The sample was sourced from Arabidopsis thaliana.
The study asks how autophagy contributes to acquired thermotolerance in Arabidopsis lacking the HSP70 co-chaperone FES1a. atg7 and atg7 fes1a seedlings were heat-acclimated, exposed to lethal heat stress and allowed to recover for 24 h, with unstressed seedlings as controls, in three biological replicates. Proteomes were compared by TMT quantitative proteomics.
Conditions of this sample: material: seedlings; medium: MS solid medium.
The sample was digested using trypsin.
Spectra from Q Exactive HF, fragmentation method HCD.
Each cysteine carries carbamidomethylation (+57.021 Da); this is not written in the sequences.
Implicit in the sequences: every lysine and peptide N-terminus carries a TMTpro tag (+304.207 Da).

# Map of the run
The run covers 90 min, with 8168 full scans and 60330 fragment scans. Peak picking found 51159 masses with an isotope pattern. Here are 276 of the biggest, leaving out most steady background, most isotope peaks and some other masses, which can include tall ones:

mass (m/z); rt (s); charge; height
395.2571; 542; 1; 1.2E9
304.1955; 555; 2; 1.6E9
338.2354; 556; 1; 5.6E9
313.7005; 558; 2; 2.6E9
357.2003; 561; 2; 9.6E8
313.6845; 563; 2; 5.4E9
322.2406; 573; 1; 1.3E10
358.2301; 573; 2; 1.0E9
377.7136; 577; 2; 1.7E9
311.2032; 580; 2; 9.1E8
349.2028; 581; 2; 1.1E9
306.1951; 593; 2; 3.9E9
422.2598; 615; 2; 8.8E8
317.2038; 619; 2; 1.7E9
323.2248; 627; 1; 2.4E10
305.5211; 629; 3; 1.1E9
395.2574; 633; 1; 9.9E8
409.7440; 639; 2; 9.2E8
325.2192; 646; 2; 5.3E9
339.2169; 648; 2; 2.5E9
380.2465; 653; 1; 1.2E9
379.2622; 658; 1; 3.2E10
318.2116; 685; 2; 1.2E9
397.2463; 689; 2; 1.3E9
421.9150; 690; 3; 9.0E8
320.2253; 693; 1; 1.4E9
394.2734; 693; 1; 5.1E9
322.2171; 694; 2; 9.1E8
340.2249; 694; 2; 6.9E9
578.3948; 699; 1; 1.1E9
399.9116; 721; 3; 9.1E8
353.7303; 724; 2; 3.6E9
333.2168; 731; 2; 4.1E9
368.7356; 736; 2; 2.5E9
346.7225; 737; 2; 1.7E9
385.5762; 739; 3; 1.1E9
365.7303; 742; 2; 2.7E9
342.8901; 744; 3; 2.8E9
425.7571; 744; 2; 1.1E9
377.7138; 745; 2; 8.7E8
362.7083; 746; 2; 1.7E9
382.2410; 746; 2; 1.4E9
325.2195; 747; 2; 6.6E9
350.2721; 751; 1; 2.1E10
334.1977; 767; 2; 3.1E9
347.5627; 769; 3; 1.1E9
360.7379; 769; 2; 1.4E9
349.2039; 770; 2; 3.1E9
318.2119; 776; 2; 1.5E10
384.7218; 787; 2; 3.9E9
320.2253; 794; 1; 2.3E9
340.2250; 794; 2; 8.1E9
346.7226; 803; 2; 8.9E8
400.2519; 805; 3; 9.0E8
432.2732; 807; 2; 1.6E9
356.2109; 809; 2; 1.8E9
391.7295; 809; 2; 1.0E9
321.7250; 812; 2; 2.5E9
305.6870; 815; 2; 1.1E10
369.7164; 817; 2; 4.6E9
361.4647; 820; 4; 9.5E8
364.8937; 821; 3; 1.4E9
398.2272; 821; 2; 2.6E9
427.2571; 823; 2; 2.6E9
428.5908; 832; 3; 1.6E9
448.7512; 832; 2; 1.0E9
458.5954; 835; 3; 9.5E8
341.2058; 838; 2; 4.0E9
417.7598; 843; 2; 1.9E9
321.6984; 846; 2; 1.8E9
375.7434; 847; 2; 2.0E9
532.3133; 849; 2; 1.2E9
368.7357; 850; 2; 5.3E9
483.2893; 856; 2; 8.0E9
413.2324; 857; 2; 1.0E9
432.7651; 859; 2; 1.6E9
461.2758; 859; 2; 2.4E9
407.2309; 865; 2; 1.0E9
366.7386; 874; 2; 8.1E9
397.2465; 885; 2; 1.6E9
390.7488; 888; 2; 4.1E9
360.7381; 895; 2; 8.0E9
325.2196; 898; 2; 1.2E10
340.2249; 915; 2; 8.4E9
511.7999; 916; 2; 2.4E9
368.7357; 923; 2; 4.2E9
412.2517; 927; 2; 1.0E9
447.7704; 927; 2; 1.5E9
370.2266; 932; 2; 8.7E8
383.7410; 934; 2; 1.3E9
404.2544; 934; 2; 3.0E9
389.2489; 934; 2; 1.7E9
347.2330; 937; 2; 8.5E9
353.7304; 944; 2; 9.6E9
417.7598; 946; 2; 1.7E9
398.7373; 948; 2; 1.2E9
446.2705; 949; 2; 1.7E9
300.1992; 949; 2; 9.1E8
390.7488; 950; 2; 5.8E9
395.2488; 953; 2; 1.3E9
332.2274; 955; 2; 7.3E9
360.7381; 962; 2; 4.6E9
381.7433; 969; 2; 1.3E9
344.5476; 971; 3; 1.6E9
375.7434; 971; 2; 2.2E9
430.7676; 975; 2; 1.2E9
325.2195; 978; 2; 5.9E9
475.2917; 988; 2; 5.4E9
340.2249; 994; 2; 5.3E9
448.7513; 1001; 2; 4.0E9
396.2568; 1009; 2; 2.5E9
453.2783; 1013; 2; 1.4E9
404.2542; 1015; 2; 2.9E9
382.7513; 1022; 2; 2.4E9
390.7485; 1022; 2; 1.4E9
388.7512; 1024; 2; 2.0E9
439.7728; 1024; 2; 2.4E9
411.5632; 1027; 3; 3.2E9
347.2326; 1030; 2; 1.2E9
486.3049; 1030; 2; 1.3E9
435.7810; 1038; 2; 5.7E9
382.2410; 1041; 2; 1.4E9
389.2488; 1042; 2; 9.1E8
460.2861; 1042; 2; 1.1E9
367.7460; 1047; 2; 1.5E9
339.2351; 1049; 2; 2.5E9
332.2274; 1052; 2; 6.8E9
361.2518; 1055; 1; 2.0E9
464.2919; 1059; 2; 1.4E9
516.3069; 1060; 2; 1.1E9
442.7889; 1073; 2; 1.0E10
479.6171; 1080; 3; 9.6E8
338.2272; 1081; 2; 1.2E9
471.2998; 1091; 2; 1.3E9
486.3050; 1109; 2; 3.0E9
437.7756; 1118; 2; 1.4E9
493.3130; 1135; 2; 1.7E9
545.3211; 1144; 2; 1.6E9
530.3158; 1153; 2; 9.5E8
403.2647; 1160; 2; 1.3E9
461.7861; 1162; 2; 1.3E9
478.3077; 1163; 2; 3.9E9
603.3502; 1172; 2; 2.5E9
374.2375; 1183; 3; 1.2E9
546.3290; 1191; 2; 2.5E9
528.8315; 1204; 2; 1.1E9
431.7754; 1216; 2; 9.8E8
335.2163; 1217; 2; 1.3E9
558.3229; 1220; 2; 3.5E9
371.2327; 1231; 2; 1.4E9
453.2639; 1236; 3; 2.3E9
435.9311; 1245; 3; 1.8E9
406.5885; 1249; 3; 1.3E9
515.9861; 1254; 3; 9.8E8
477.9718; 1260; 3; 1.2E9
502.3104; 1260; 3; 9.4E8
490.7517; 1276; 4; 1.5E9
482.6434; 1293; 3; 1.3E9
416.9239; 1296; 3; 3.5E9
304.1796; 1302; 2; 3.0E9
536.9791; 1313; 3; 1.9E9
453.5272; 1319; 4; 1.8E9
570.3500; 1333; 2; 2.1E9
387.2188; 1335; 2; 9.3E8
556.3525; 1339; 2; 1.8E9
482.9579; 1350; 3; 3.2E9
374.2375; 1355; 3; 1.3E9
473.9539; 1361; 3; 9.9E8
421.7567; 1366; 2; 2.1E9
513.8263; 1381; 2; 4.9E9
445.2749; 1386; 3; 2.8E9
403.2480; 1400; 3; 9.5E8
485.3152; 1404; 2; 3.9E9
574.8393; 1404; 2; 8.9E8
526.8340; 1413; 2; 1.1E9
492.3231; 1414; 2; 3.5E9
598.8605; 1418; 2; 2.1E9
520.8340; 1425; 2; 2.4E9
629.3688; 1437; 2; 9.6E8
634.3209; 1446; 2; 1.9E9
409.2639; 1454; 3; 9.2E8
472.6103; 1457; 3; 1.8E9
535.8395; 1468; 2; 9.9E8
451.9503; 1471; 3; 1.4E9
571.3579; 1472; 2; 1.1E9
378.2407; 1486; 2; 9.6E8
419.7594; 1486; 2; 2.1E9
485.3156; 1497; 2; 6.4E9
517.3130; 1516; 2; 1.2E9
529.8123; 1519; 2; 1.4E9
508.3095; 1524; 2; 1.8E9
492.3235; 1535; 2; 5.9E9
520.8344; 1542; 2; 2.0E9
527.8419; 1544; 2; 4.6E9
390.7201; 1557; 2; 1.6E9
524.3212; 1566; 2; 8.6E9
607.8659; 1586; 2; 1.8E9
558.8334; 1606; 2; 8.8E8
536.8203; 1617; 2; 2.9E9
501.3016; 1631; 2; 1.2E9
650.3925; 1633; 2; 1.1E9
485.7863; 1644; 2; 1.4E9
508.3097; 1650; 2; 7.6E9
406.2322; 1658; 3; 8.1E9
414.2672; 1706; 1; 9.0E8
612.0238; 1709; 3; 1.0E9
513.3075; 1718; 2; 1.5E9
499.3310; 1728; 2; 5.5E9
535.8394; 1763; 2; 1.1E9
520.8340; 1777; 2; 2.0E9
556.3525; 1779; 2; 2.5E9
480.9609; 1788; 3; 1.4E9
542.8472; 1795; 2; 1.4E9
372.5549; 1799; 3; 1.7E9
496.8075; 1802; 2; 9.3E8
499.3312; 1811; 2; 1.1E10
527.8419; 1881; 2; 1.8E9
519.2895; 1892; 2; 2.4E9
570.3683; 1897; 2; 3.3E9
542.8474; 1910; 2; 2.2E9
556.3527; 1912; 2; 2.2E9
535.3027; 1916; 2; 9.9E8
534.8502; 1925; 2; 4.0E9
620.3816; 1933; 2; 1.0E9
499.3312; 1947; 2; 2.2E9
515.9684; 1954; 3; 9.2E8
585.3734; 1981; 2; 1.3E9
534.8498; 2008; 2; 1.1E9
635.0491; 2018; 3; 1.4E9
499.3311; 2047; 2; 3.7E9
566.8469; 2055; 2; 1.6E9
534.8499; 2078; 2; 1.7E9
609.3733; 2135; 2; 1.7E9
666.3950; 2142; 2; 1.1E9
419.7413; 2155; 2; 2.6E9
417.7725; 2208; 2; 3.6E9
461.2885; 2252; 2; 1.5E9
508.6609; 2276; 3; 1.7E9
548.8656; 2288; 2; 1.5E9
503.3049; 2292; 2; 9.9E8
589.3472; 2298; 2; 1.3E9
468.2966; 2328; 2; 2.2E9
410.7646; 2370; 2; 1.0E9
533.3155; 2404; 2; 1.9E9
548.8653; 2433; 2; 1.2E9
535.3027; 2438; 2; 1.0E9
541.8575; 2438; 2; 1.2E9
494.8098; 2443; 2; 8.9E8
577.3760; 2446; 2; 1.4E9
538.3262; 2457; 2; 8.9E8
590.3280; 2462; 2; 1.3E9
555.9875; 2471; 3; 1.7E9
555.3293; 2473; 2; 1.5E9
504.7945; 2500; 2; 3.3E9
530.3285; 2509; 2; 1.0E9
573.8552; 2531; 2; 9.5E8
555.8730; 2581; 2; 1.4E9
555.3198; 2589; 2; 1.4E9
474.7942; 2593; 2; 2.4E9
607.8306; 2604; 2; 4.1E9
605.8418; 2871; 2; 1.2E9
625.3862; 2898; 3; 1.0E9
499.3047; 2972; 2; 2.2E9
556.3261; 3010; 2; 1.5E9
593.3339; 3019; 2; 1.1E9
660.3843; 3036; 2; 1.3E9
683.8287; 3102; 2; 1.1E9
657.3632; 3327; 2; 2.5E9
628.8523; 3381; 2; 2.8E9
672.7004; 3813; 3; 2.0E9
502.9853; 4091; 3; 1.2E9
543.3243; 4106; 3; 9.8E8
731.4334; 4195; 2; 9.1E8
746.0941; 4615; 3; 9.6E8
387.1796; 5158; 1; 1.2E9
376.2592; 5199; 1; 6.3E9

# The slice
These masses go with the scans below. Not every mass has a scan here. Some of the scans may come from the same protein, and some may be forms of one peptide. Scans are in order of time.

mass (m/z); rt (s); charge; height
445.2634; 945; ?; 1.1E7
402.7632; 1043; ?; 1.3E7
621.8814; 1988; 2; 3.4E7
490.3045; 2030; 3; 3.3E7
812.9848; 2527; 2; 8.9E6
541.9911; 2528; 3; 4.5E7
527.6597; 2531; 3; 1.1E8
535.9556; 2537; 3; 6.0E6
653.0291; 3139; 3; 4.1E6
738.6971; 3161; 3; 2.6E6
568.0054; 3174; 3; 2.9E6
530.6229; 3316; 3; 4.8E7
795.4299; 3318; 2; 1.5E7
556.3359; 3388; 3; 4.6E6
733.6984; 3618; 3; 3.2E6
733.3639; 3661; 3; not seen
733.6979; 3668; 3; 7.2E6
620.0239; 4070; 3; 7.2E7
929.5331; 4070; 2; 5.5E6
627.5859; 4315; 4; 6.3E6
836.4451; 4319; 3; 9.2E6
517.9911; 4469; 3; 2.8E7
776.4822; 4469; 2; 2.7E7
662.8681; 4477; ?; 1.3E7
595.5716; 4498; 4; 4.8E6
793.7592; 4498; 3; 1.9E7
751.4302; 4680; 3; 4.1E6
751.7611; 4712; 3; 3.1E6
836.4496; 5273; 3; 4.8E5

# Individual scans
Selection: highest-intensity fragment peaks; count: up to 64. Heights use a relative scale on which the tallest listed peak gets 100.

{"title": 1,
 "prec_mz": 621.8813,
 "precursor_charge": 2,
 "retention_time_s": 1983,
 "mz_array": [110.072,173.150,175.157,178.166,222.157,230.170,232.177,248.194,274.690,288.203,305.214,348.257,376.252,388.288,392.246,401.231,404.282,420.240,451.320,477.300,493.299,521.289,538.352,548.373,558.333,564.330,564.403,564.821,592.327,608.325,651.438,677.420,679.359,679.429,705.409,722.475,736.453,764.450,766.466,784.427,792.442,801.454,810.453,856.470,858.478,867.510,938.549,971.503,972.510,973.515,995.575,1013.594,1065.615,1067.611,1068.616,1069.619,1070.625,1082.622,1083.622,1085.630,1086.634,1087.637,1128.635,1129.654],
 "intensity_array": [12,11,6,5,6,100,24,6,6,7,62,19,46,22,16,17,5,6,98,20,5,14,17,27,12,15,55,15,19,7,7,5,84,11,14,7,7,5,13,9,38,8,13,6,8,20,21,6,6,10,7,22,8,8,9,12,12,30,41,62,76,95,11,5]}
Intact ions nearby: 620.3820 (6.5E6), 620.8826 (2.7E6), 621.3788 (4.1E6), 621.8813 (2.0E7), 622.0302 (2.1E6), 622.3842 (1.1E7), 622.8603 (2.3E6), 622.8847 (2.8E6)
Likeliest peptide: DTAIHLLR - likely
From: En/Spm-like transposon protein (At2g06730, Q9ZU61), if the peptide is right
Ions assigned:
y2 288.203
y4 538.352
y5 651.438
y6 722.475
b1 420.240
b2 521.289
b3 592.327
b4 705.409
b7 1068.616
a1 392.246
a2 493.299
a3 564.330
a4 677.420
immonium H 110.072
whole tag 305.214
b7 M+1 1069.619
b7 M+2 1070.625

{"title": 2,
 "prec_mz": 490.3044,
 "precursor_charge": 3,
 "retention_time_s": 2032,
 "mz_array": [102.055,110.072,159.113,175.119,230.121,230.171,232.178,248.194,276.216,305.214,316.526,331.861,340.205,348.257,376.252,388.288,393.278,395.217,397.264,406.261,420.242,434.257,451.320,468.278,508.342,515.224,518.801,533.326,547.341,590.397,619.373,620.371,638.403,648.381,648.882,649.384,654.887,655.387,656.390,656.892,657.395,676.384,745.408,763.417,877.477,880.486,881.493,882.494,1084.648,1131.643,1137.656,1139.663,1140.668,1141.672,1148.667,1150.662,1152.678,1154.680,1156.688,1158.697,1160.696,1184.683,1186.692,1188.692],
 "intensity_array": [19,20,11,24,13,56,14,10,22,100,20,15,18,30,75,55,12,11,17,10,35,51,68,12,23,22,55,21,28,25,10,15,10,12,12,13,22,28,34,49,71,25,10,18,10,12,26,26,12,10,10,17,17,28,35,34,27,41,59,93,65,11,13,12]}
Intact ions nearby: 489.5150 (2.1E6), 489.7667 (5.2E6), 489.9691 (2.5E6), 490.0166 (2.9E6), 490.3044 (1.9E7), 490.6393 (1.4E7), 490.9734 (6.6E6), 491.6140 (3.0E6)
Likeliest peptide: ELESVRK - likely
From: Aspartate--tRNA ligase 1, cytoplasmic (At4g26870, Q8H104) (or a close relative), if the peptide is right
Ions assigned:
y1 451.320
y4^2 397.264
b1 434.257
b2 547.341
b3 676.384
b4 763.417
y2-NH3 590.397
b4-H2O 745.408
a1 406.261
immonium E 102.055
whole tag 305.214

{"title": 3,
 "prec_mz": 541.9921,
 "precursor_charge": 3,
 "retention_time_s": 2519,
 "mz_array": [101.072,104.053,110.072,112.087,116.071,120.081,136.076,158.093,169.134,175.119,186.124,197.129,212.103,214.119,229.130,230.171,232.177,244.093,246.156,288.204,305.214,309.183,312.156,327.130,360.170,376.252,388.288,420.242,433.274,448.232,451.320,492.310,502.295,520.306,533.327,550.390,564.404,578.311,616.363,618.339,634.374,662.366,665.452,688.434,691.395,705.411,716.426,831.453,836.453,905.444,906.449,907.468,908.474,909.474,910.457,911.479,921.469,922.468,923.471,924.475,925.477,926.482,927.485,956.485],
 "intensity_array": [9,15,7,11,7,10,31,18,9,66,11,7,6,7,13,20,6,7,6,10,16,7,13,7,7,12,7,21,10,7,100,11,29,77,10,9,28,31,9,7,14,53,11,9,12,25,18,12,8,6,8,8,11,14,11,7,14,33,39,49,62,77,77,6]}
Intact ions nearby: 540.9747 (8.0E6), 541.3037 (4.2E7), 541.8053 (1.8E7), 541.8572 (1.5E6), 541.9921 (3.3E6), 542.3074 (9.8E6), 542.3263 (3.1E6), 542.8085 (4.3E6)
Likeliest peptide: AGSPVDQTIK - near certain
From: 6-phosphogluconate dehydrogenase, decarboxylating 2 (PGD2, Q9FWA3)
Ions assigned:
y1 451.320
y2 564.404
y3 665.452
b1 376.252
b2 433.274
b3 520.306
b5 716.426
b6 831.453
b3-H2O 502.295
a3 492.310
a5 688.434
PVD internal 312.156
immonium Q 101.072
whole tag 305.214
Probable co-eluting peptide: DLTAMAR (2+, m/z 541.30): y1 175.119, y2 246.156, y4 448.232, b2 533.327, b3 634.374, y6 662.366, b4 705.411, b5 836.453

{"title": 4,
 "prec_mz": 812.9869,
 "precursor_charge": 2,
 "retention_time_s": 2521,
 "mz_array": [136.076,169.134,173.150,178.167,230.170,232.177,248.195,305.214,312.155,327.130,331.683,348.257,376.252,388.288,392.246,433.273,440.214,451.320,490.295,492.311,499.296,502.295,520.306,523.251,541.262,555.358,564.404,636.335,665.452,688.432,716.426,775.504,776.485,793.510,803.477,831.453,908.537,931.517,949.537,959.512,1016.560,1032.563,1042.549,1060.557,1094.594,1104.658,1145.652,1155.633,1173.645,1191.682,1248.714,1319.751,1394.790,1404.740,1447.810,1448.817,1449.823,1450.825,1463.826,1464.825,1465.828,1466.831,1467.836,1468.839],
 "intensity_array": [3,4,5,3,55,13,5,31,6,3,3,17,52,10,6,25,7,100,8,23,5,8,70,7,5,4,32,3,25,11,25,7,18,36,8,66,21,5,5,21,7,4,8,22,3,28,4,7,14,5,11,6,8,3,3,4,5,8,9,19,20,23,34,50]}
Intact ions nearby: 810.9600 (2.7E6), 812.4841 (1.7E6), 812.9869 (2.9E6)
Likeliest peptide: AGSPVDQTIK isolated at M+1 - near certain
From: 6-phosphogluconate dehydrogenase, decarboxylating 2 (PGD2, Q9FWA3)
Ions assigned:
y1 451.320
y2 564.404
y3 665.452
y4 793.510
y5 908.537
y7 1104.658
y8 1191.682
y9 1248.714
b1 376.252
b2 433.273
b3 520.306
b5 716.426
b6 831.453
b7 959.512
b8 1060.557
b9 1173.645
y4-H2O 775.504
y4-NH3 776.485
b3-H2O 502.295
b8-H2O 1042.549
b9-H2O 1155.633
a1 348.257
a3 492.311
a5 688.432
a7 931.517
a8 1032.563
a9 1145.652
precursor-H2O^2 803.477
PVD internal 312.155
PVDQ internal 440.214
PVDQT internal 541.262
whole tag 305.214

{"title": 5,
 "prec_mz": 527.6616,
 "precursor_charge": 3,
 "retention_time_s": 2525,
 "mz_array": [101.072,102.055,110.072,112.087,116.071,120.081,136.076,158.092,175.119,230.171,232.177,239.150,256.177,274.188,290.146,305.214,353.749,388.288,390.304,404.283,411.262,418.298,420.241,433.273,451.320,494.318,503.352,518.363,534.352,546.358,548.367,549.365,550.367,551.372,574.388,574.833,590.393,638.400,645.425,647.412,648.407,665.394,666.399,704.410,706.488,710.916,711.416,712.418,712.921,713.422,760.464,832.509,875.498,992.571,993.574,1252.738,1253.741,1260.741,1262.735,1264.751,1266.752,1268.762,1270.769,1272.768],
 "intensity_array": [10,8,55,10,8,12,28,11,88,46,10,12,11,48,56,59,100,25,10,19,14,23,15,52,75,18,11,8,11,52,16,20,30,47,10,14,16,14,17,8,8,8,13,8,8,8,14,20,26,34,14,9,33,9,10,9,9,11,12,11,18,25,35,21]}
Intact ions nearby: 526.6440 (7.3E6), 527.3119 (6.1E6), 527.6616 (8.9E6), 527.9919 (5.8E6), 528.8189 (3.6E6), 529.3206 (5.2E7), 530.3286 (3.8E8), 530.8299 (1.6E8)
Likeliest peptide: QLVDDVRK - near certain
From: 6-phosphogluconate dehydrogenase, decarboxylating 2 (PGD2, Q9FWA3)
Ions assigned:
y1 451.320
y3 706.488
y3^2 353.749
y4^2 411.262
b1 433.273
b2 546.358
b3 645.425
y2-NH3 590.393
a2 518.363
immonium Q 101.072
immonium R-NH3 112.087
whole tag 305.214

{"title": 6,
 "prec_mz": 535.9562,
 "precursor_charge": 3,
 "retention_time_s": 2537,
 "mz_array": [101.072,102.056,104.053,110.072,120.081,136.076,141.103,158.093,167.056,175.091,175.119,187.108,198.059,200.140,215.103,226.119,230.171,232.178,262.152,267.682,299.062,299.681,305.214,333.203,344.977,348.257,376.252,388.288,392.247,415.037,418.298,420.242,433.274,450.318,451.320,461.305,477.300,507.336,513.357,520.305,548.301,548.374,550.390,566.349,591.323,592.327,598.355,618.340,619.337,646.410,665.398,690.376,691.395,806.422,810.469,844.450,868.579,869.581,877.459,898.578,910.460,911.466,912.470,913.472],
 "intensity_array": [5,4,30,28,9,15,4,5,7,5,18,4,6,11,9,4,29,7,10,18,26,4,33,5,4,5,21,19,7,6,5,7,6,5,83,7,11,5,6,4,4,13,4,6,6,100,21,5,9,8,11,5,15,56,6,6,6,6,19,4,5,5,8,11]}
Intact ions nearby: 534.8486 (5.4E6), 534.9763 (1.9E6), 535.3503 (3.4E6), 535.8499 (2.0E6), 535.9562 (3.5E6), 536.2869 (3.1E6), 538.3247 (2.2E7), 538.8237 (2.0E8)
Likeliest peptide: ATDVDAMM(ox)K - near certain
From: 3-oxoacyl-[acyl-carrier-protein] reductase, chloroplastic (At1g24360, P33207)
Ions assigned:
y1 451.320
y2 598.355
y2^2 299.681
b1 376.252
b2 477.300
b3 592.327
b4 691.395
b5 806.422
b6 877.459
y2-CH4SO^2 267.682
y3-CH4SO 665.398
a1 348.257
DV-CO internal 187.108
DV internal 215.103
immonium M 104.053
whole tag 305.214

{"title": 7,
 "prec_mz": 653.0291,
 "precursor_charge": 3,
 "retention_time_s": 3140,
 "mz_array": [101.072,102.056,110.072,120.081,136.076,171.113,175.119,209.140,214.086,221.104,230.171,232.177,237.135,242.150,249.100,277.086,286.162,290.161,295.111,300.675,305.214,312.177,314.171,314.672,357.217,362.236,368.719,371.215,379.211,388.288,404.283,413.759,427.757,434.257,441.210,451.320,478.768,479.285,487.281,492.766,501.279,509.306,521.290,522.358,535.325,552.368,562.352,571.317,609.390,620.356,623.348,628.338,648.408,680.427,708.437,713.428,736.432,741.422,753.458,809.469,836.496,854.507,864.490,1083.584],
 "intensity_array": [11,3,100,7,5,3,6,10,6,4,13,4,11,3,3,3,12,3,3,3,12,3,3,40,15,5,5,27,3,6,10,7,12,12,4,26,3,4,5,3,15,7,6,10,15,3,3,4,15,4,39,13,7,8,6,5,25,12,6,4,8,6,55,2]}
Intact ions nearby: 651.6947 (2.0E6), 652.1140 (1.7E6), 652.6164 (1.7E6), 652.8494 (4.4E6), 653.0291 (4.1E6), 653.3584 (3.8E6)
Likeliest peptide: EHGLIFM(ox)EASAK - near certain
From: Ras-related protein RABB1c (RABB1C, P92963) (or a close relative)
Ions assigned:
y1 451.320
y2 522.358
y3 609.390
y4 680.427
y5 809.469
b1 434.257
b2 571.317
b2^2 286.162
b3 628.338
b3^2 314.672
b4 741.422
b4^2 371.215
b5 854.507
b5^2 427.757
b5-H2O 836.496
a4 713.428
GL internal 171.113
M(ox)E internal 277.086
FM(ox) internal 295.111
immonium E 102.056
immonium H 110.072
immonium F 120.081
whole tag 305.214

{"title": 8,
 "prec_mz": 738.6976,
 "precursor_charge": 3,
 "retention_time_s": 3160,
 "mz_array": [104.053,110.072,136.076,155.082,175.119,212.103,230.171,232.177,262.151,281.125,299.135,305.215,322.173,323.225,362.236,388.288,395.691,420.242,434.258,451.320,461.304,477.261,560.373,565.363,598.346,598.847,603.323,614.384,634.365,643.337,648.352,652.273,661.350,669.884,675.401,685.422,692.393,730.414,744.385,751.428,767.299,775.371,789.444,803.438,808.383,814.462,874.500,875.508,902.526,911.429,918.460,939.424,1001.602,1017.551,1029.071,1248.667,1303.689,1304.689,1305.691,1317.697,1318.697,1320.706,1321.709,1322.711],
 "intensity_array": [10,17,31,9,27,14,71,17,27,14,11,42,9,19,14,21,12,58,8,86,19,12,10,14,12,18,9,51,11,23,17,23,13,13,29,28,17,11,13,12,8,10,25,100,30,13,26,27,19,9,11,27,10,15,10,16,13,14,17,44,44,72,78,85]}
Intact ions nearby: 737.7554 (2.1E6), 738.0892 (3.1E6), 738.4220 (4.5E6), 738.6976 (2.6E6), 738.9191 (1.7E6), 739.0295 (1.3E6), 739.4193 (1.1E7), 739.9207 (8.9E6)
Likeliest peptide: N(deam)GPSM(ox)MPGGSYEAYK - very likely
From: 6-phosphogluconate dehydrogenase, decarboxylating 2 (PGD2, Q9FWA3)
Ions assigned:
y1 451.320
y2 614.384
y3 685.422
y4 814.462
b1 420.242
b2 477.261
b4 661.350
b5 808.383
b6 939.424
b4-H2O 643.337
b5-CH4SO 744.385
a6 911.429
PGG internal 212.103
PGGS internal 299.135
immonium M 104.053
immonium Y 136.076
whole tag 305.215

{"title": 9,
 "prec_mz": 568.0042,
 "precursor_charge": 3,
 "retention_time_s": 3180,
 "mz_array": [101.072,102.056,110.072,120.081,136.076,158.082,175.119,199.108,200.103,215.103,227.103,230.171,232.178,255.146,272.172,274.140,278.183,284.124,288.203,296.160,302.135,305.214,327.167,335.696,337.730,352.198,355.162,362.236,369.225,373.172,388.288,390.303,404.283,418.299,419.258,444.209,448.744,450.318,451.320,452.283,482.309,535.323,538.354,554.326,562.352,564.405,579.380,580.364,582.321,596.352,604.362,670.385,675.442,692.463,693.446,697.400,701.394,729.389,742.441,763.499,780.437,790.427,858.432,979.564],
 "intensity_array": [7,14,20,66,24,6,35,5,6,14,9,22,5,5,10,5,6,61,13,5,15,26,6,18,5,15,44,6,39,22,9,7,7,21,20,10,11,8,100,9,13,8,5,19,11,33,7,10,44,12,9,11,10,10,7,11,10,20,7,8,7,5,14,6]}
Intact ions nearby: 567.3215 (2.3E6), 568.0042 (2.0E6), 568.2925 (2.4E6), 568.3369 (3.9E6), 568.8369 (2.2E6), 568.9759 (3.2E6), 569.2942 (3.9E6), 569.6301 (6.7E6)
Likeliest peptide: IHDPELLEK - near certain
From: Aspartate--tRNA ligase 1, cytoplasmic (At4g26870, Q8H104)
Ions assigned:
y1 451.320
y2 580.364
y3 693.446
b1 418.299
b2^2 278.183
b3 670.385
b3^2 335.696
b5^2 448.744
y2-H2O 562.352
y3-H2O 675.442
a1 390.303
immonium E 102.056
immonium H 110.072
whole tag 305.214
Probable co-eluting peptide: GGYFEM(ox)TNLPPR (3+, m/z 567.96): y1 175.119, y2 272.172, y3 369.225, b2 419.258, y4 482.309, b3 582.321, y5 596.352, y6 697.400, b4 729.389, b5 858.432

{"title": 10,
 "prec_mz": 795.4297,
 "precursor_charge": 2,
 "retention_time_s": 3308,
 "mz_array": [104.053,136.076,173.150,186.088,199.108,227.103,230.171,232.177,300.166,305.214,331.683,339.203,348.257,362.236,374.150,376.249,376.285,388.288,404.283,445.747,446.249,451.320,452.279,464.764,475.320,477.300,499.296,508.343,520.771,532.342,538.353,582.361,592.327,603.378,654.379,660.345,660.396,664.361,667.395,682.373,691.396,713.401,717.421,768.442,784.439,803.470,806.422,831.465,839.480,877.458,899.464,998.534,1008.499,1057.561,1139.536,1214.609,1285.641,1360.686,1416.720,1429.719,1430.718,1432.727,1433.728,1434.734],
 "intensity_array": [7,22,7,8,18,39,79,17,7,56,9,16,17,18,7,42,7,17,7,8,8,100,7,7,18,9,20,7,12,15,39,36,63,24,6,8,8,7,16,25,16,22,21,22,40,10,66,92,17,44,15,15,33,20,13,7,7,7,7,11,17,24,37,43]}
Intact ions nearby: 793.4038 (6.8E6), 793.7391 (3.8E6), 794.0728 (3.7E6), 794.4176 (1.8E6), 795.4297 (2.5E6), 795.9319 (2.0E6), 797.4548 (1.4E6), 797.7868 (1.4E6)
Compared with scan 6, the neutral mass is about 16.00 Da lighter. Recurring here: that scan's b1, b2, b3, b4, b5, b6 and y1. Moved by the same mass: that scan's y2 to 582.361.
Likeliest peptide: ATDVDAMMK - near certain
From: 3-oxoacyl-[acyl-carrier-protein] reductase, chloroplastic (At1g24360, P33207)
Ions assigned:
y1 451.320
y2 582.361
y3 713.401
y4 784.439
y5 899.464
y6 998.534
y8 1214.609
b1 376.249
b2 477.300
b3 592.327
b4 691.396
b5 806.422
b6 877.458
b7 1008.499
b8 1139.536
a1 348.257
immonium M 104.053
whole tag 305.214

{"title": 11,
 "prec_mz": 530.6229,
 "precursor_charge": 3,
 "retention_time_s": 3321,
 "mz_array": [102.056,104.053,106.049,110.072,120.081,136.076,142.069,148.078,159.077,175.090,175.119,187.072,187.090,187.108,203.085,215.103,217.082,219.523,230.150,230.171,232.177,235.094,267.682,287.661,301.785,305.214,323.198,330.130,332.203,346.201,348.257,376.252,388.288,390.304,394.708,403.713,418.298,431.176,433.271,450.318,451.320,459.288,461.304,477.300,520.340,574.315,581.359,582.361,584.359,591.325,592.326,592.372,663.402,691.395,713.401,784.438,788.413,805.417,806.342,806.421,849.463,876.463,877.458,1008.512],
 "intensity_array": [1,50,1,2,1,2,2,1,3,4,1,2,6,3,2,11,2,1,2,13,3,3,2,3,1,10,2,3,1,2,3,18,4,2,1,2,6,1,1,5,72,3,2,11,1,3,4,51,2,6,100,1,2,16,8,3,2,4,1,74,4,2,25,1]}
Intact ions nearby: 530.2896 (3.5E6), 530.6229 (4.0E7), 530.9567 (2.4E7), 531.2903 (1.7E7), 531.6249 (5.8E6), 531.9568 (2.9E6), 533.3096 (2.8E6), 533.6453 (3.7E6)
The same neutral mass as scan 10, at another charge and at about the same time. Recurring here: that scan's b3, b4, b5, b6, y1, y2, y3 and y4.
Likeliest peptide: ATDVDAMMK - near certain
From: 3-oxoacyl-[acyl-carrier-protein] reductase, chloroplastic (At1g24360, P33207)
Ions assigned:
y1 451.320
y2 582.361
y3 713.401
y4 784.438
b1 376.252
b2 477.300
b3 592.326
b4 691.395
b5 806.421
b6 877.458
b2-H2O 459.288
b3-H2O 574.315
b5-H2O 788.413
a1 348.257
a4 663.402
a6 849.463
DA-CO internal 159.077
AM-CO internal 175.090
DA internal 187.072
DV-CO internal 187.108
AM internal 203.085
DV internal 215.103
TD internal 217.082
DVD internal 330.130
TDVD internal 431.176
immonium M 104.053
whole tag 305.214

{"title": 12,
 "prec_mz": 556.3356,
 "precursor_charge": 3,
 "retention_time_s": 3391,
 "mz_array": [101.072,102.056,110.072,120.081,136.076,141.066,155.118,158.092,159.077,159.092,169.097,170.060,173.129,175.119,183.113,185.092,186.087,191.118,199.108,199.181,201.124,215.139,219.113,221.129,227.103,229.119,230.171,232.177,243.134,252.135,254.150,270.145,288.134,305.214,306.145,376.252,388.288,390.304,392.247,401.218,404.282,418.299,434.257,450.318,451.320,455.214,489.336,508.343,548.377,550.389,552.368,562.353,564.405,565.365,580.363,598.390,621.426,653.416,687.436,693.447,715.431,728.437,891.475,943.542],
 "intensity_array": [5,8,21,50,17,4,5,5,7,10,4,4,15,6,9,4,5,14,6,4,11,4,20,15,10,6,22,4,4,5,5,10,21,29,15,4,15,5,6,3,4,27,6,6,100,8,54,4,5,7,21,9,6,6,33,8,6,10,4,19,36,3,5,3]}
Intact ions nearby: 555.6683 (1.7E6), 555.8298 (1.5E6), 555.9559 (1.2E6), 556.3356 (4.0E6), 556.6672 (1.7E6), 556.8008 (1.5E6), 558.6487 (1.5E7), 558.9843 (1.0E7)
Likeliest peptide: LAPEIDATTK - near certain
From: ABC transporter G family member 37 (ABCG37, Q9LFH0)
Ions assigned:
y1 451.320
y2 552.368
y3 653.416
b1 418.299
b2 489.336
b4 715.431
b6 943.542
a1 390.304
a4 687.436
PEID internal 455.214
immonium E 102.056
whole tag 305.214

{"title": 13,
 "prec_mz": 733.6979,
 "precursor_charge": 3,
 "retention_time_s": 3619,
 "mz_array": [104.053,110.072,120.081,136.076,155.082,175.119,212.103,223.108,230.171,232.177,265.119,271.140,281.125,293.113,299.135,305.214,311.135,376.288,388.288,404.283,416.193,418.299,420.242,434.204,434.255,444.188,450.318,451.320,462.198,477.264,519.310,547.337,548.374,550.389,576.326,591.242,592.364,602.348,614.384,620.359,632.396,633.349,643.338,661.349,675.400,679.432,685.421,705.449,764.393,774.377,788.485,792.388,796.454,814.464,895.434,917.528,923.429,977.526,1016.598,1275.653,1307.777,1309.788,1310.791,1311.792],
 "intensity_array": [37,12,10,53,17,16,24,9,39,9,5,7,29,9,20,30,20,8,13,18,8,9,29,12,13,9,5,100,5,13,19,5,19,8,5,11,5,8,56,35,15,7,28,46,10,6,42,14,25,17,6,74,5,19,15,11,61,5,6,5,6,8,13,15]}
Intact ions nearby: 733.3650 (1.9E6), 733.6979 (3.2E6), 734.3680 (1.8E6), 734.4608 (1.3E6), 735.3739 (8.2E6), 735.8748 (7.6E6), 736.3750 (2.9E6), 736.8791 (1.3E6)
Likeliest peptide: N(deam)GPSMMPGGSYEAYK isolated at M+1 - very likely
From: 6-phosphogluconate dehydrogenase, decarboxylating 2 (PGD2, Q9FWA3)
Ions assigned:
y1 451.320
y2 614.384
y3 685.421
y4 814.464
y5 977.526
y9 1275.653
b1 420.242
b2 477.264
b4 661.349
b5 792.388
b6 923.429
y4-H2O 796.454
b4-H2O 643.338
b5-H2O 774.377
a4 633.349
a5 764.393
a6 895.434
GP internal 155.082
PGG internal 212.103
YE-CO internal 265.119
YE internal 293.113
PGGS internal 299.135
PGGSY internal 462.198
PGGSYE internal 591.242
immonium M 104.053
immonium Y 136.076
whole tag 305.214

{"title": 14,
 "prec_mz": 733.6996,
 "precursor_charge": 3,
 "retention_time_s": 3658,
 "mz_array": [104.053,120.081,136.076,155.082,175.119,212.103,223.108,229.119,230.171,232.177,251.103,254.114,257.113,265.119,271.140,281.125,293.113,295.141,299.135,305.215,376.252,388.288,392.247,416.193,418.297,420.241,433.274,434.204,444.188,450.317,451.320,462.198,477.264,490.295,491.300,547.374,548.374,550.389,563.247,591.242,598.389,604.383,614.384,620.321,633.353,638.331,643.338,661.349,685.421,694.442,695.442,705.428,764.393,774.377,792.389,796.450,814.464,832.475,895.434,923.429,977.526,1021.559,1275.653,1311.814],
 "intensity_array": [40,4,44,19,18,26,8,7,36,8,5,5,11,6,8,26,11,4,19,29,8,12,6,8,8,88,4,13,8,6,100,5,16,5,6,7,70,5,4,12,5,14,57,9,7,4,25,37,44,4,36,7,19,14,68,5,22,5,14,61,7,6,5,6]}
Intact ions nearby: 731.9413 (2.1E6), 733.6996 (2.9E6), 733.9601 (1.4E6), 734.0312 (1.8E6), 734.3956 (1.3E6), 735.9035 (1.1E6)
Likeliest peptide: N(deam)GPSMMPGGSYEAYK isolated at M+1 - very likely
From: 6-phosphogluconate dehydrogenase, decarboxylating 2 (PGD2, Q9FWA3)
Ions assigned:
y1 451.320
y2 614.384
y3 685.421
y4 814.464
y5 977.526
y9 1275.653
y9^2 638.331
b1 420.241
b2 477.264
b4 661.349
b5 792.389
b6 923.429
y4-H2O 796.450
b4-H2O 643.338
b5-H2O 774.377
a1 392.247
a4 633.353
a5 764.393
a6 895.434
GP internal 155.082
PGG internal 212.103
SY-CO internal 223.108
SY internal 251.103
YE-CO internal 265.119
YE internal 293.113
PGGS internal 299.135
PGGSY internal 462.198
PGGSYE internal 591.242
immonium M 104.053
immonium Y 136.076
whole tag 305.215

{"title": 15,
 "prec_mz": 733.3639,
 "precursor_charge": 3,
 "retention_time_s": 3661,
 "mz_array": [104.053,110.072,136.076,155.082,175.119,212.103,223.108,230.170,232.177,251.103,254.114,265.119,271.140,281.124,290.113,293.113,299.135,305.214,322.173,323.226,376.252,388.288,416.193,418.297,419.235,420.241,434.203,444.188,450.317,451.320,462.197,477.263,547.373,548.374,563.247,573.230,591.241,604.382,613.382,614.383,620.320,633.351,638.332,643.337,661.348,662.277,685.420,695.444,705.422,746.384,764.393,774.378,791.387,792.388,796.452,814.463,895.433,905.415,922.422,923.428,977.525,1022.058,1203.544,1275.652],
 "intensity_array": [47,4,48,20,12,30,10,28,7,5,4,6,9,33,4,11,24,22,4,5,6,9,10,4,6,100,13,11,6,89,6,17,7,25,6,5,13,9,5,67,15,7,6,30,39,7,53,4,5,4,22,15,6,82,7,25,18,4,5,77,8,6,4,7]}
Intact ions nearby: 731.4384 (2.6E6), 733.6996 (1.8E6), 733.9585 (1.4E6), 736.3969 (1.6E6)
Against scan 8, this peptide measures about 16.00 Da lighter. Shared peaks include scan 8's b1, b2, b4, y1, y2, y3 and y4. Shifted by that mass: scan 8's b5 to 792.388, b6 to 923.428.
Likeliest peptide: N(deam)GPSMMPGGSYEAYK - near certain
From: 6-phosphogluconate dehydrogenase, decarboxylating 2 (PGD2, Q9FWA3)
Ions assigned:
y1 451.320
y2 614.383
y3 685.420
y4 814.463
y5 977.525
y9 1275.652
y9^2 638.332
b1 420.241
b2 477.263
b4 661.348
b5 792.388
b6 923.428
y4-H2O 796.452
b4-H2O 643.337
b5-H2O 774.378
b6-H2O 905.415
b10-H2O 1203.544
a4 633.351
a5 764.393
a6 895.433
GP internal 155.082
PGG internal 212.103
SY-CO internal 223.108
SY internal 251.103
YE-CO internal 265.119
YE internal 293.113
PGGS internal 299.135
PGGSY internal 462.197
PGGSYE internal 591.241
immonium M 104.053
immonium Y 136.076
whole tag 305.214

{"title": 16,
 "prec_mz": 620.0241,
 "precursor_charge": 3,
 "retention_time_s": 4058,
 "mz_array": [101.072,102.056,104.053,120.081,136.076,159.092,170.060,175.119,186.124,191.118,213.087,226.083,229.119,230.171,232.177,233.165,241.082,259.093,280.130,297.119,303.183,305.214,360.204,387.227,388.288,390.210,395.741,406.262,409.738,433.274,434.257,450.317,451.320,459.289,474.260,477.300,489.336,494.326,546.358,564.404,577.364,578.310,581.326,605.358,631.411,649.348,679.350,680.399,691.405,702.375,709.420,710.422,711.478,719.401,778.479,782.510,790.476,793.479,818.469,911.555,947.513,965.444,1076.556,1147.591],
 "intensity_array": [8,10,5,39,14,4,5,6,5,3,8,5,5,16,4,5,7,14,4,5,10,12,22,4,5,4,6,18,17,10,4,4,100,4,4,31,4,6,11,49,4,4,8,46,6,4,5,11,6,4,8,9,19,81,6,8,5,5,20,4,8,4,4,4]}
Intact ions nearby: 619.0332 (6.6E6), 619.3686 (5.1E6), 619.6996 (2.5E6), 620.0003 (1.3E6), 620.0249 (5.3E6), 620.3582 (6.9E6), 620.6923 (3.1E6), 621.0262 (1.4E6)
Likeliest peptide: TAQNVEEAFIK - near certain
From: Ras-related protein RABB1c (RABB1C, P92963)
Ions assigned:
y1 451.320
y2 564.404
y3 711.478
y4 782.510
y5 911.555
b1 406.262
b2 477.300
b3 605.358
b4 719.401
b5 818.469
b6 947.513
b7 1076.556
b8 1147.591
b2-H2O 459.289
b4-NH3 702.375
a3 577.364
a4 691.405
a5 790.476
VE internal 229.119
EE-H2O internal 241.082
EE internal 259.093
immonium Q 101.072
immonium E 102.056
immonium F 120.081
whole tag 305.214

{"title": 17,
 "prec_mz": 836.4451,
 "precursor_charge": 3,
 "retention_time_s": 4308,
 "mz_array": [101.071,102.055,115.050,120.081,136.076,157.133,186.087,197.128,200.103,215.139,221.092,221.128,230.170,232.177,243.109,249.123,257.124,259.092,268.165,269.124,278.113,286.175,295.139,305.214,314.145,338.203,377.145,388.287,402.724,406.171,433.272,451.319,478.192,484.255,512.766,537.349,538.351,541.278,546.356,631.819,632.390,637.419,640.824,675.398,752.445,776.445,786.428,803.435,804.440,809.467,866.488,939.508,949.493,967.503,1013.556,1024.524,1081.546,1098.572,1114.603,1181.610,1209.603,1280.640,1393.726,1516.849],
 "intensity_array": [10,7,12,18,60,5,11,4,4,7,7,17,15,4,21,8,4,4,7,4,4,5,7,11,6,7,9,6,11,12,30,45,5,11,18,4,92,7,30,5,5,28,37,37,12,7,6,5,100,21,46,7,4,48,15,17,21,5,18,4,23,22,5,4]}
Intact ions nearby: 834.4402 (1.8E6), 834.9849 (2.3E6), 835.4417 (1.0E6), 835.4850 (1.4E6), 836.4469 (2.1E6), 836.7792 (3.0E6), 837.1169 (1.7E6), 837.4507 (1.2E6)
Likeliest peptide: QIEEYGGQAITFGGDVSK - near certain
From: 3-oxoacyl-[acyl-carrier-protein] reductase, chloroplastic (At1g24360, P33207)
Ions assigned:
y1 451.319
y2 538.351
y3 637.419
y4 752.445
y5 809.467
y6 866.488
y7 1013.556
y8 1114.603
b1 433.272
b2 546.356
b3 675.398
b4 804.440
b5 967.503
b6 1024.524
b7 1081.546
b8 1209.603
b9 1280.640
b10 1393.726
b4-H2O 786.428
b5-H2O 949.493
a4 776.445
a5 939.508
a8 1181.610
GG internal 115.050
GQ internal 186.087
IT-H2O internal 197.128
QA internal 200.103
IT internal 215.139
YG internal 221.092
TF-CO internal 221.128
GGQ internal 243.109
TF internal 249.123
GQA internal 257.124
EE internal 259.092
AIT-H2O internal 268.165
YGG internal 278.113
AIT internal 286.175
GGQA internal 314.145
FGGD internal 377.145
YGGQ internal 406.171
immonium Q 101.071
immonium E 102.055
immonium F 120.081
immonium Y 136.076
whole tag 305.214

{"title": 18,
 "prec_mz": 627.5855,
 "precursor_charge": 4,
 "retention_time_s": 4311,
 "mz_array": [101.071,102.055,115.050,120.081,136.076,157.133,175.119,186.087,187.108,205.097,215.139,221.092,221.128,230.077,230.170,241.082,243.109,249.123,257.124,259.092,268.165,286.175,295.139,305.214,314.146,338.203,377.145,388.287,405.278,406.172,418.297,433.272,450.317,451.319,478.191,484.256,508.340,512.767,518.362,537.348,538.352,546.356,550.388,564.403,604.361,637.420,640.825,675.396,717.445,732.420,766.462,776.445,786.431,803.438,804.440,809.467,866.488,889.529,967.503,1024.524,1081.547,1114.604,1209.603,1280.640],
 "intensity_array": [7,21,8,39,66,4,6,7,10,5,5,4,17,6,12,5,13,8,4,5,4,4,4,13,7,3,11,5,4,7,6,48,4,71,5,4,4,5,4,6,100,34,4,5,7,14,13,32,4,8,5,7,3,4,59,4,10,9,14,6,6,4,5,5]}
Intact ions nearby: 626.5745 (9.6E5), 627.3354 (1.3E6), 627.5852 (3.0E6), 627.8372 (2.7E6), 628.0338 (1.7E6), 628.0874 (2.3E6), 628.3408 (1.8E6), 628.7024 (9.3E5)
Same neutral mass as scan 17, at another charge and at about the same time. Recurring here: scan 17's b8, b9, y1, y2, y3, y5, y6 and y8.
Likeliest peptide: QIEEYGGQAITFGGDVSK - near certain
From: 3-oxoacyl-[acyl-carrier-protein] reductase, chloroplastic (At1g24360, P33207)
Ions assigned:
y1 451.319
y2 538.352
y3 637.420
y5 809.467
y6 866.488
y8 1114.604
b1 433.272
b2 546.356
b3 675.396
b4 804.440
b5 967.503
b6 1024.524
b7 1081.547
b8 1209.603
b9 1280.640
b4-H2O 786.431
a1 405.278
a2 518.362
a4 776.445
GG internal 115.050
GQ internal 186.087
VS internal 187.108
FG internal 205.097
IT internal 215.139
YG internal 221.092
TF-CO internal 221.128
GGD internal 230.077
EE-H2O internal 241.082
GGQ internal 243.109
TF internal 249.123
GQA internal 257.124
EE internal 259.092
AIT-H2O internal 268.165
AIT internal 286.175
GGQA internal 314.146
FGGD internal 377.145
YGGQ internal 406.172
immonium Q 101.071
immonium E 102.055
immonium F 120.081
immonium Y 136.076
whole tag 305.214

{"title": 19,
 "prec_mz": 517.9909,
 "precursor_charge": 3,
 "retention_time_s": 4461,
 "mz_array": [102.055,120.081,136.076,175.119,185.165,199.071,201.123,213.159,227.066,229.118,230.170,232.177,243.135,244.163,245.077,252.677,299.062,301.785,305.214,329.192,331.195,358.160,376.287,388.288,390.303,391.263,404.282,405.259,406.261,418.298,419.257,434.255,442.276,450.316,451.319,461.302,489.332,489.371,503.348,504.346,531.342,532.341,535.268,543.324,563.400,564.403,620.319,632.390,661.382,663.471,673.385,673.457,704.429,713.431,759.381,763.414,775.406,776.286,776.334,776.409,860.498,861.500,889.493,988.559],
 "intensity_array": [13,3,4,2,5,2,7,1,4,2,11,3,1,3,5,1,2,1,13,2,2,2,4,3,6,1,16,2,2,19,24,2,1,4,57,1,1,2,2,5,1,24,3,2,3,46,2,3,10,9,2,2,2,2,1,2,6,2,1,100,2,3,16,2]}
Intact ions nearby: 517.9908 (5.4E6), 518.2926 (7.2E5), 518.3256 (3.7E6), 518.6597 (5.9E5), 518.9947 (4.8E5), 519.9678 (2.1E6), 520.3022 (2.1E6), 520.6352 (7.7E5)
Likeliest peptide: NIEDIVLK - near certain
From: 6-phosphogluconate dehydrogenase, decarboxylating 2 (PGD2, Q9FWA3)
Ions assigned:
y1 451.319
y2 564.403
y3 663.471
b1 419.257
b2 532.341
b3 661.382
b4 776.409
b5 889.493
b6 988.559
b4-NH3 759.381
a1 391.263
a2 504.346
a5 861.500
IV-CO internal 185.165
DI-CO internal 201.123
IV internal 213.159
ED-H2O internal 227.066
DI internal 229.118
IE internal 243.135
ED internal 245.077
IED internal 358.160
immonium E 102.055
whole tag 305.214

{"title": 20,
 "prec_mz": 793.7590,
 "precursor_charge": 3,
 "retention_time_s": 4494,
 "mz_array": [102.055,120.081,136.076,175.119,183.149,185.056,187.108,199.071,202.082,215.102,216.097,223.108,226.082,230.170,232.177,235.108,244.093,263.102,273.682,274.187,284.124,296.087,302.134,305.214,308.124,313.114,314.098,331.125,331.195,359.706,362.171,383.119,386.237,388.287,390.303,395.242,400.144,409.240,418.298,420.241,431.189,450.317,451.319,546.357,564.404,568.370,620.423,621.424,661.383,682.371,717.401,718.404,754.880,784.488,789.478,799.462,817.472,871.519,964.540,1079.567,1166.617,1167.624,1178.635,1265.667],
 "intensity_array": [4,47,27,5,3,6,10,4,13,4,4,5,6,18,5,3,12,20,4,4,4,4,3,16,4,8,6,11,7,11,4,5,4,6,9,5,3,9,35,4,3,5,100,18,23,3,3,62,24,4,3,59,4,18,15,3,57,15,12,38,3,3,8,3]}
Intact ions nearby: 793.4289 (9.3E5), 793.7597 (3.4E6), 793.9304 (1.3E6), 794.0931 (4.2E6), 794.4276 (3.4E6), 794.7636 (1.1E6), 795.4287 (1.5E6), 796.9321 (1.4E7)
Likeliest peptide: IQDGVFDVSNESYGIK - near certain
From: Ras-related protein RABB1c (RABB1C, P92963)
Ions assigned:
y1 451.319
y2 564.404
y3 621.424
y4 784.488
y5 871.519
b1 418.298
b2 546.357
b3 661.383
b4 718.404
b5 817.472
b6 964.540
b7 1079.567
b8 1178.635
b9 1265.667
b5-H2O 799.462
a1 390.303
a5 789.478
VS internal 187.108
SN internal 202.082
DV internal 215.102
QD-CO internal 216.097
FD-CO internal 235.108
QD internal 244.093
FD internal 263.102
DVS-H2O internal 284.124
DVS internal 302.134
SYG internal 308.124
SNE-H2O internal 313.114
SNE internal 331.125
VFD internal 362.171
immonium E 102.055
immonium F 120.081
immonium Y 136.076
whole tag 305.214

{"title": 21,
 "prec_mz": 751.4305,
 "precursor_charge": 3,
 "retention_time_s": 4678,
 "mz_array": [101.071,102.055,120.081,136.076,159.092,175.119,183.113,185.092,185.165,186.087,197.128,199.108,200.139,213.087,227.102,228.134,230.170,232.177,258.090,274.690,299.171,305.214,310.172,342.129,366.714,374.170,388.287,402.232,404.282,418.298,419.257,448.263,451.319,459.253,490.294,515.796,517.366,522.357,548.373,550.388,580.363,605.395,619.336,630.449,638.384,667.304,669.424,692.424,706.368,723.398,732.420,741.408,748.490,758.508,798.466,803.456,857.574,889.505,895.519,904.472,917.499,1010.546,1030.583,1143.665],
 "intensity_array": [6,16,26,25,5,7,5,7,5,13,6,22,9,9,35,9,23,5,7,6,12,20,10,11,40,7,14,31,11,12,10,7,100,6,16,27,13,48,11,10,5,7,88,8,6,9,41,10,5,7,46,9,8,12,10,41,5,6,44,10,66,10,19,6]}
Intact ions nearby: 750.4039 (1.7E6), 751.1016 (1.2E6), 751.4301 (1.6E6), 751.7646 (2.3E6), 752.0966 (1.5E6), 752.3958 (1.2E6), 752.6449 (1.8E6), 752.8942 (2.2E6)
Likeliest peptide: NAELANLLVDPEFAK - near certain
From: 6-phosphogluconate dehydrogenase, decarboxylating 2 (PGD2, Q9FWA3)
Ions assigned:
y1 451.319
y2 522.357
y3 669.424
y4 798.466
y5 895.519
y5^2 448.263
y6 1010.546
b1 419.257
b2 490.294
b3 619.336
b4 732.420
b5 803.456
b6 917.499
b7 1030.583
b8 1143.665
a6 889.505
DP-CO internal 185.092
AN internal 186.087
PE-CO internal 199.108
NL-CO internal 200.139
DP internal 213.087
PE internal 227.102
NL internal 228.134
LAN internal 299.171
DPE internal 342.129
PEF internal 374.170
immonium E 102.055
immonium F 120.081
whole tag 305.214

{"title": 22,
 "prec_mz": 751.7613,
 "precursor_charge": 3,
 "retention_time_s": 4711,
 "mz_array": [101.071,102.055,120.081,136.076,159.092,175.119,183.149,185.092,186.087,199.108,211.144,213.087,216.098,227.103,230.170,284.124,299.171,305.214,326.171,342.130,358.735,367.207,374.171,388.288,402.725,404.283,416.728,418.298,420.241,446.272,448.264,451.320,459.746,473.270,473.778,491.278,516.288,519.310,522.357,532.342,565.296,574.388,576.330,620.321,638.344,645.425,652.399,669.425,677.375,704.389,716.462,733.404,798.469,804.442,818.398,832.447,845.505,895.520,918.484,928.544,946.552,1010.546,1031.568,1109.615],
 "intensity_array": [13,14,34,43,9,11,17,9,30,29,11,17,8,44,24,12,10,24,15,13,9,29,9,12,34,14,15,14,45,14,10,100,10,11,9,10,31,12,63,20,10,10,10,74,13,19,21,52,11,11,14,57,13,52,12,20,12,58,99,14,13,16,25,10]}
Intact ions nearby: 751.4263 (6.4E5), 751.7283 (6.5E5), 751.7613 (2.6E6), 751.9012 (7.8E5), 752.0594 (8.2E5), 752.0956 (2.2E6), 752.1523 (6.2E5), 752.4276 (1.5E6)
Compared with scan 21, this peptide measures about 0.99 Da heavier. Recurring here: that scan's y1, y2, y3, y4, y5, y5^2 and y6. Shifted by that mass: that scan's b1 to 420.241, b2 to 491.278, b3 to 620.321, b4 to 733.404, b5 to 804.442.
Likeliest peptide: N(deam)AELANLLVDPEFAK - near certain
From: 6-phosphogluconate dehydrogenase, decarboxylating 2 (PGD2, Q9FWA3)
Ions assigned:
y1 451.320
y2 522.357
y3 669.425
y4 798.469
y5 895.520
y5^2 448.264
y6 1010.546
y7 1109.615
b1 420.241
b2 491.278
b3 620.321
b4 733.404
b5 804.442
b6 918.484
b7 1031.568
y3-NH3 652.399
b2-H2O 473.270
DP-CO internal 185.092
AN internal 186.087
PE-CO internal 199.108
DP internal 213.087
PE internal 227.103
LAN internal 299.171
DPE internal 342.130
PEF internal 374.171
immonium E 102.055
immonium F 120.081
whole tag 305.214

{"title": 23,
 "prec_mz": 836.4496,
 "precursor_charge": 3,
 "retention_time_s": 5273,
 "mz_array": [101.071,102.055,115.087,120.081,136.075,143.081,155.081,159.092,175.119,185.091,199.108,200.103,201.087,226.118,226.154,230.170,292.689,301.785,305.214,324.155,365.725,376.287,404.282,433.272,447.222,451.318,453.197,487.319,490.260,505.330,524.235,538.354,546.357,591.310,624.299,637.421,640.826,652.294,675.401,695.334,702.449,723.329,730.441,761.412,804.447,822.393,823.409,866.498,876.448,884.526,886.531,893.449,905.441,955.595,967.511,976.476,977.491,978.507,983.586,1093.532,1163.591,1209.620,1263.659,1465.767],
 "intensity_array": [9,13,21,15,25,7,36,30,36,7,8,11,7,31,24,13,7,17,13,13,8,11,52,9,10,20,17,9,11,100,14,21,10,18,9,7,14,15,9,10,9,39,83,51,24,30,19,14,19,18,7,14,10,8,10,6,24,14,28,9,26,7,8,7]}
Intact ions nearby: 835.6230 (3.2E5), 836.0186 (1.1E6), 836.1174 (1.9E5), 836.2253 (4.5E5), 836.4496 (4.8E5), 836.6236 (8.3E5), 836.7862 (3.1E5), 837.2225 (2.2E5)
Same precursor as scan 17, but 16 min later. Recurring here: that scan's b3, b4, b5, b8, y1, y2, y3 and y6.
Likeliest peptide: QIEEYGGQAITFGGDVSK - very likely
From: 3-oxoacyl-[acyl-carrier-protein] reductase, chloroplastic (At1g24360, P33207)
Ions assigned:
y1 451.318
y2 538.354
y3 637.421
y6 866.498
b1 433.272
b2 546.357
b3 675.401
b4 804.447
b5 967.511
b8 1209.620
immonium Q 101.071
immonium E 102.055
immonium F 120.081
immonium Y 136.075
whole tag 305.214

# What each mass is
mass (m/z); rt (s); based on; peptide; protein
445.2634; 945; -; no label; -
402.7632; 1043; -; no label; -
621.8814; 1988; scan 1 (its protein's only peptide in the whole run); DTAIHLLR (uncertain); En/Spm-like transposon protein (Q9ZU61), if the peptide is right (rests on one peptide)
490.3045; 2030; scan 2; ELESVRK (uncertain); At4g26870 (or a close relative), if the peptide is right
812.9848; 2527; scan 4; AGSPVDQTIK isolated at M+1; PGD2
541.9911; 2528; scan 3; AGSPVDQTIK; PGD2
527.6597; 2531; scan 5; QLVDDVRK; PGD2
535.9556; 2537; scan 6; ATDVDAMM(ox)K; At1g24360
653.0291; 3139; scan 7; EHGLIFM(ox)EASAK; RABB1C (or a close relative)
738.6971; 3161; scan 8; N(deam)GPSM(ox)MPGGSYEAYK; PGD2
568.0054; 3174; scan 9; IHDPELLEK; At4g26870
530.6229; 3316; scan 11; ATDVDAMMK; At1g24360
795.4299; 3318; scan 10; ATDVDAMMK; At1g24360
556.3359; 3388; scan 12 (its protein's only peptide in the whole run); LAPEIDATTK; ABCG37 (rests on one peptide)
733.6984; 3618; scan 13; N(deam)GPSMMPGGSYEAYK isolated at M+1; PGD2
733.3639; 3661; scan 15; N(deam)GPSMMPGGSYEAYK; PGD2
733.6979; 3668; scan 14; N(deam)GPSMMPGGSYEAYK isolated at M+1; PGD2
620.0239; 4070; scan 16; TAQNVEEAFIK; RABB1C
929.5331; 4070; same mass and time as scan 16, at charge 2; TAQNVEEAFIK; RABB1C
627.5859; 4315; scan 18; QIEEYGGQAITFGGDVSK; At1g24360
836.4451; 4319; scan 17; QIEEYGGQAITFGGDVSK; At1g24360
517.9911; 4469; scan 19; NIEDIVLK; PGD2
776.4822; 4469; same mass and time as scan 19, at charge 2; NIEDIVLK; PGD2
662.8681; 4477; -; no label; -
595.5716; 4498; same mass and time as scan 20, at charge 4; IQDGVFDVSNESYGIK; RABB1C
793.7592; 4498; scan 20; IQDGVFDVSNESYGIK; RABB1C
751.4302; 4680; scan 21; NAELANLLVDPEFAK; PGD2
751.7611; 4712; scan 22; N(deam)AELANLLVDPEFAK; PGD2
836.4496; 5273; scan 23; QIEEYGGQAITFGGDVSK; At1g24360

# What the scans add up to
- Scans 3, 4, 5, 8, 13, 14, 15, 19, 21 and 22: 5 peptides of 6-phosphogluconate dehydrogenase, decarboxylating 2 (PGD2, Q9FWA3). These scans cover residues 81-90, 141-163, 327-334 and 392-406 of its 486 residues.
- Scans 6, 10, 11, 17, 18 and 23: 2 peptides of 3-oxoacyl-[acyl-carrier-protein] reductase, chloroplastic (At1g24360, P33207). These scans cover residues 120-146 of its 319 residues.
- Scans 7, 16 and 20: 3 peptides of Ras-related protein RABB1c (RABB1C, P92963). These scans cover residues 140-162 and 171-186 of its 211 residues. 1 of the peptides could also come from a close relative.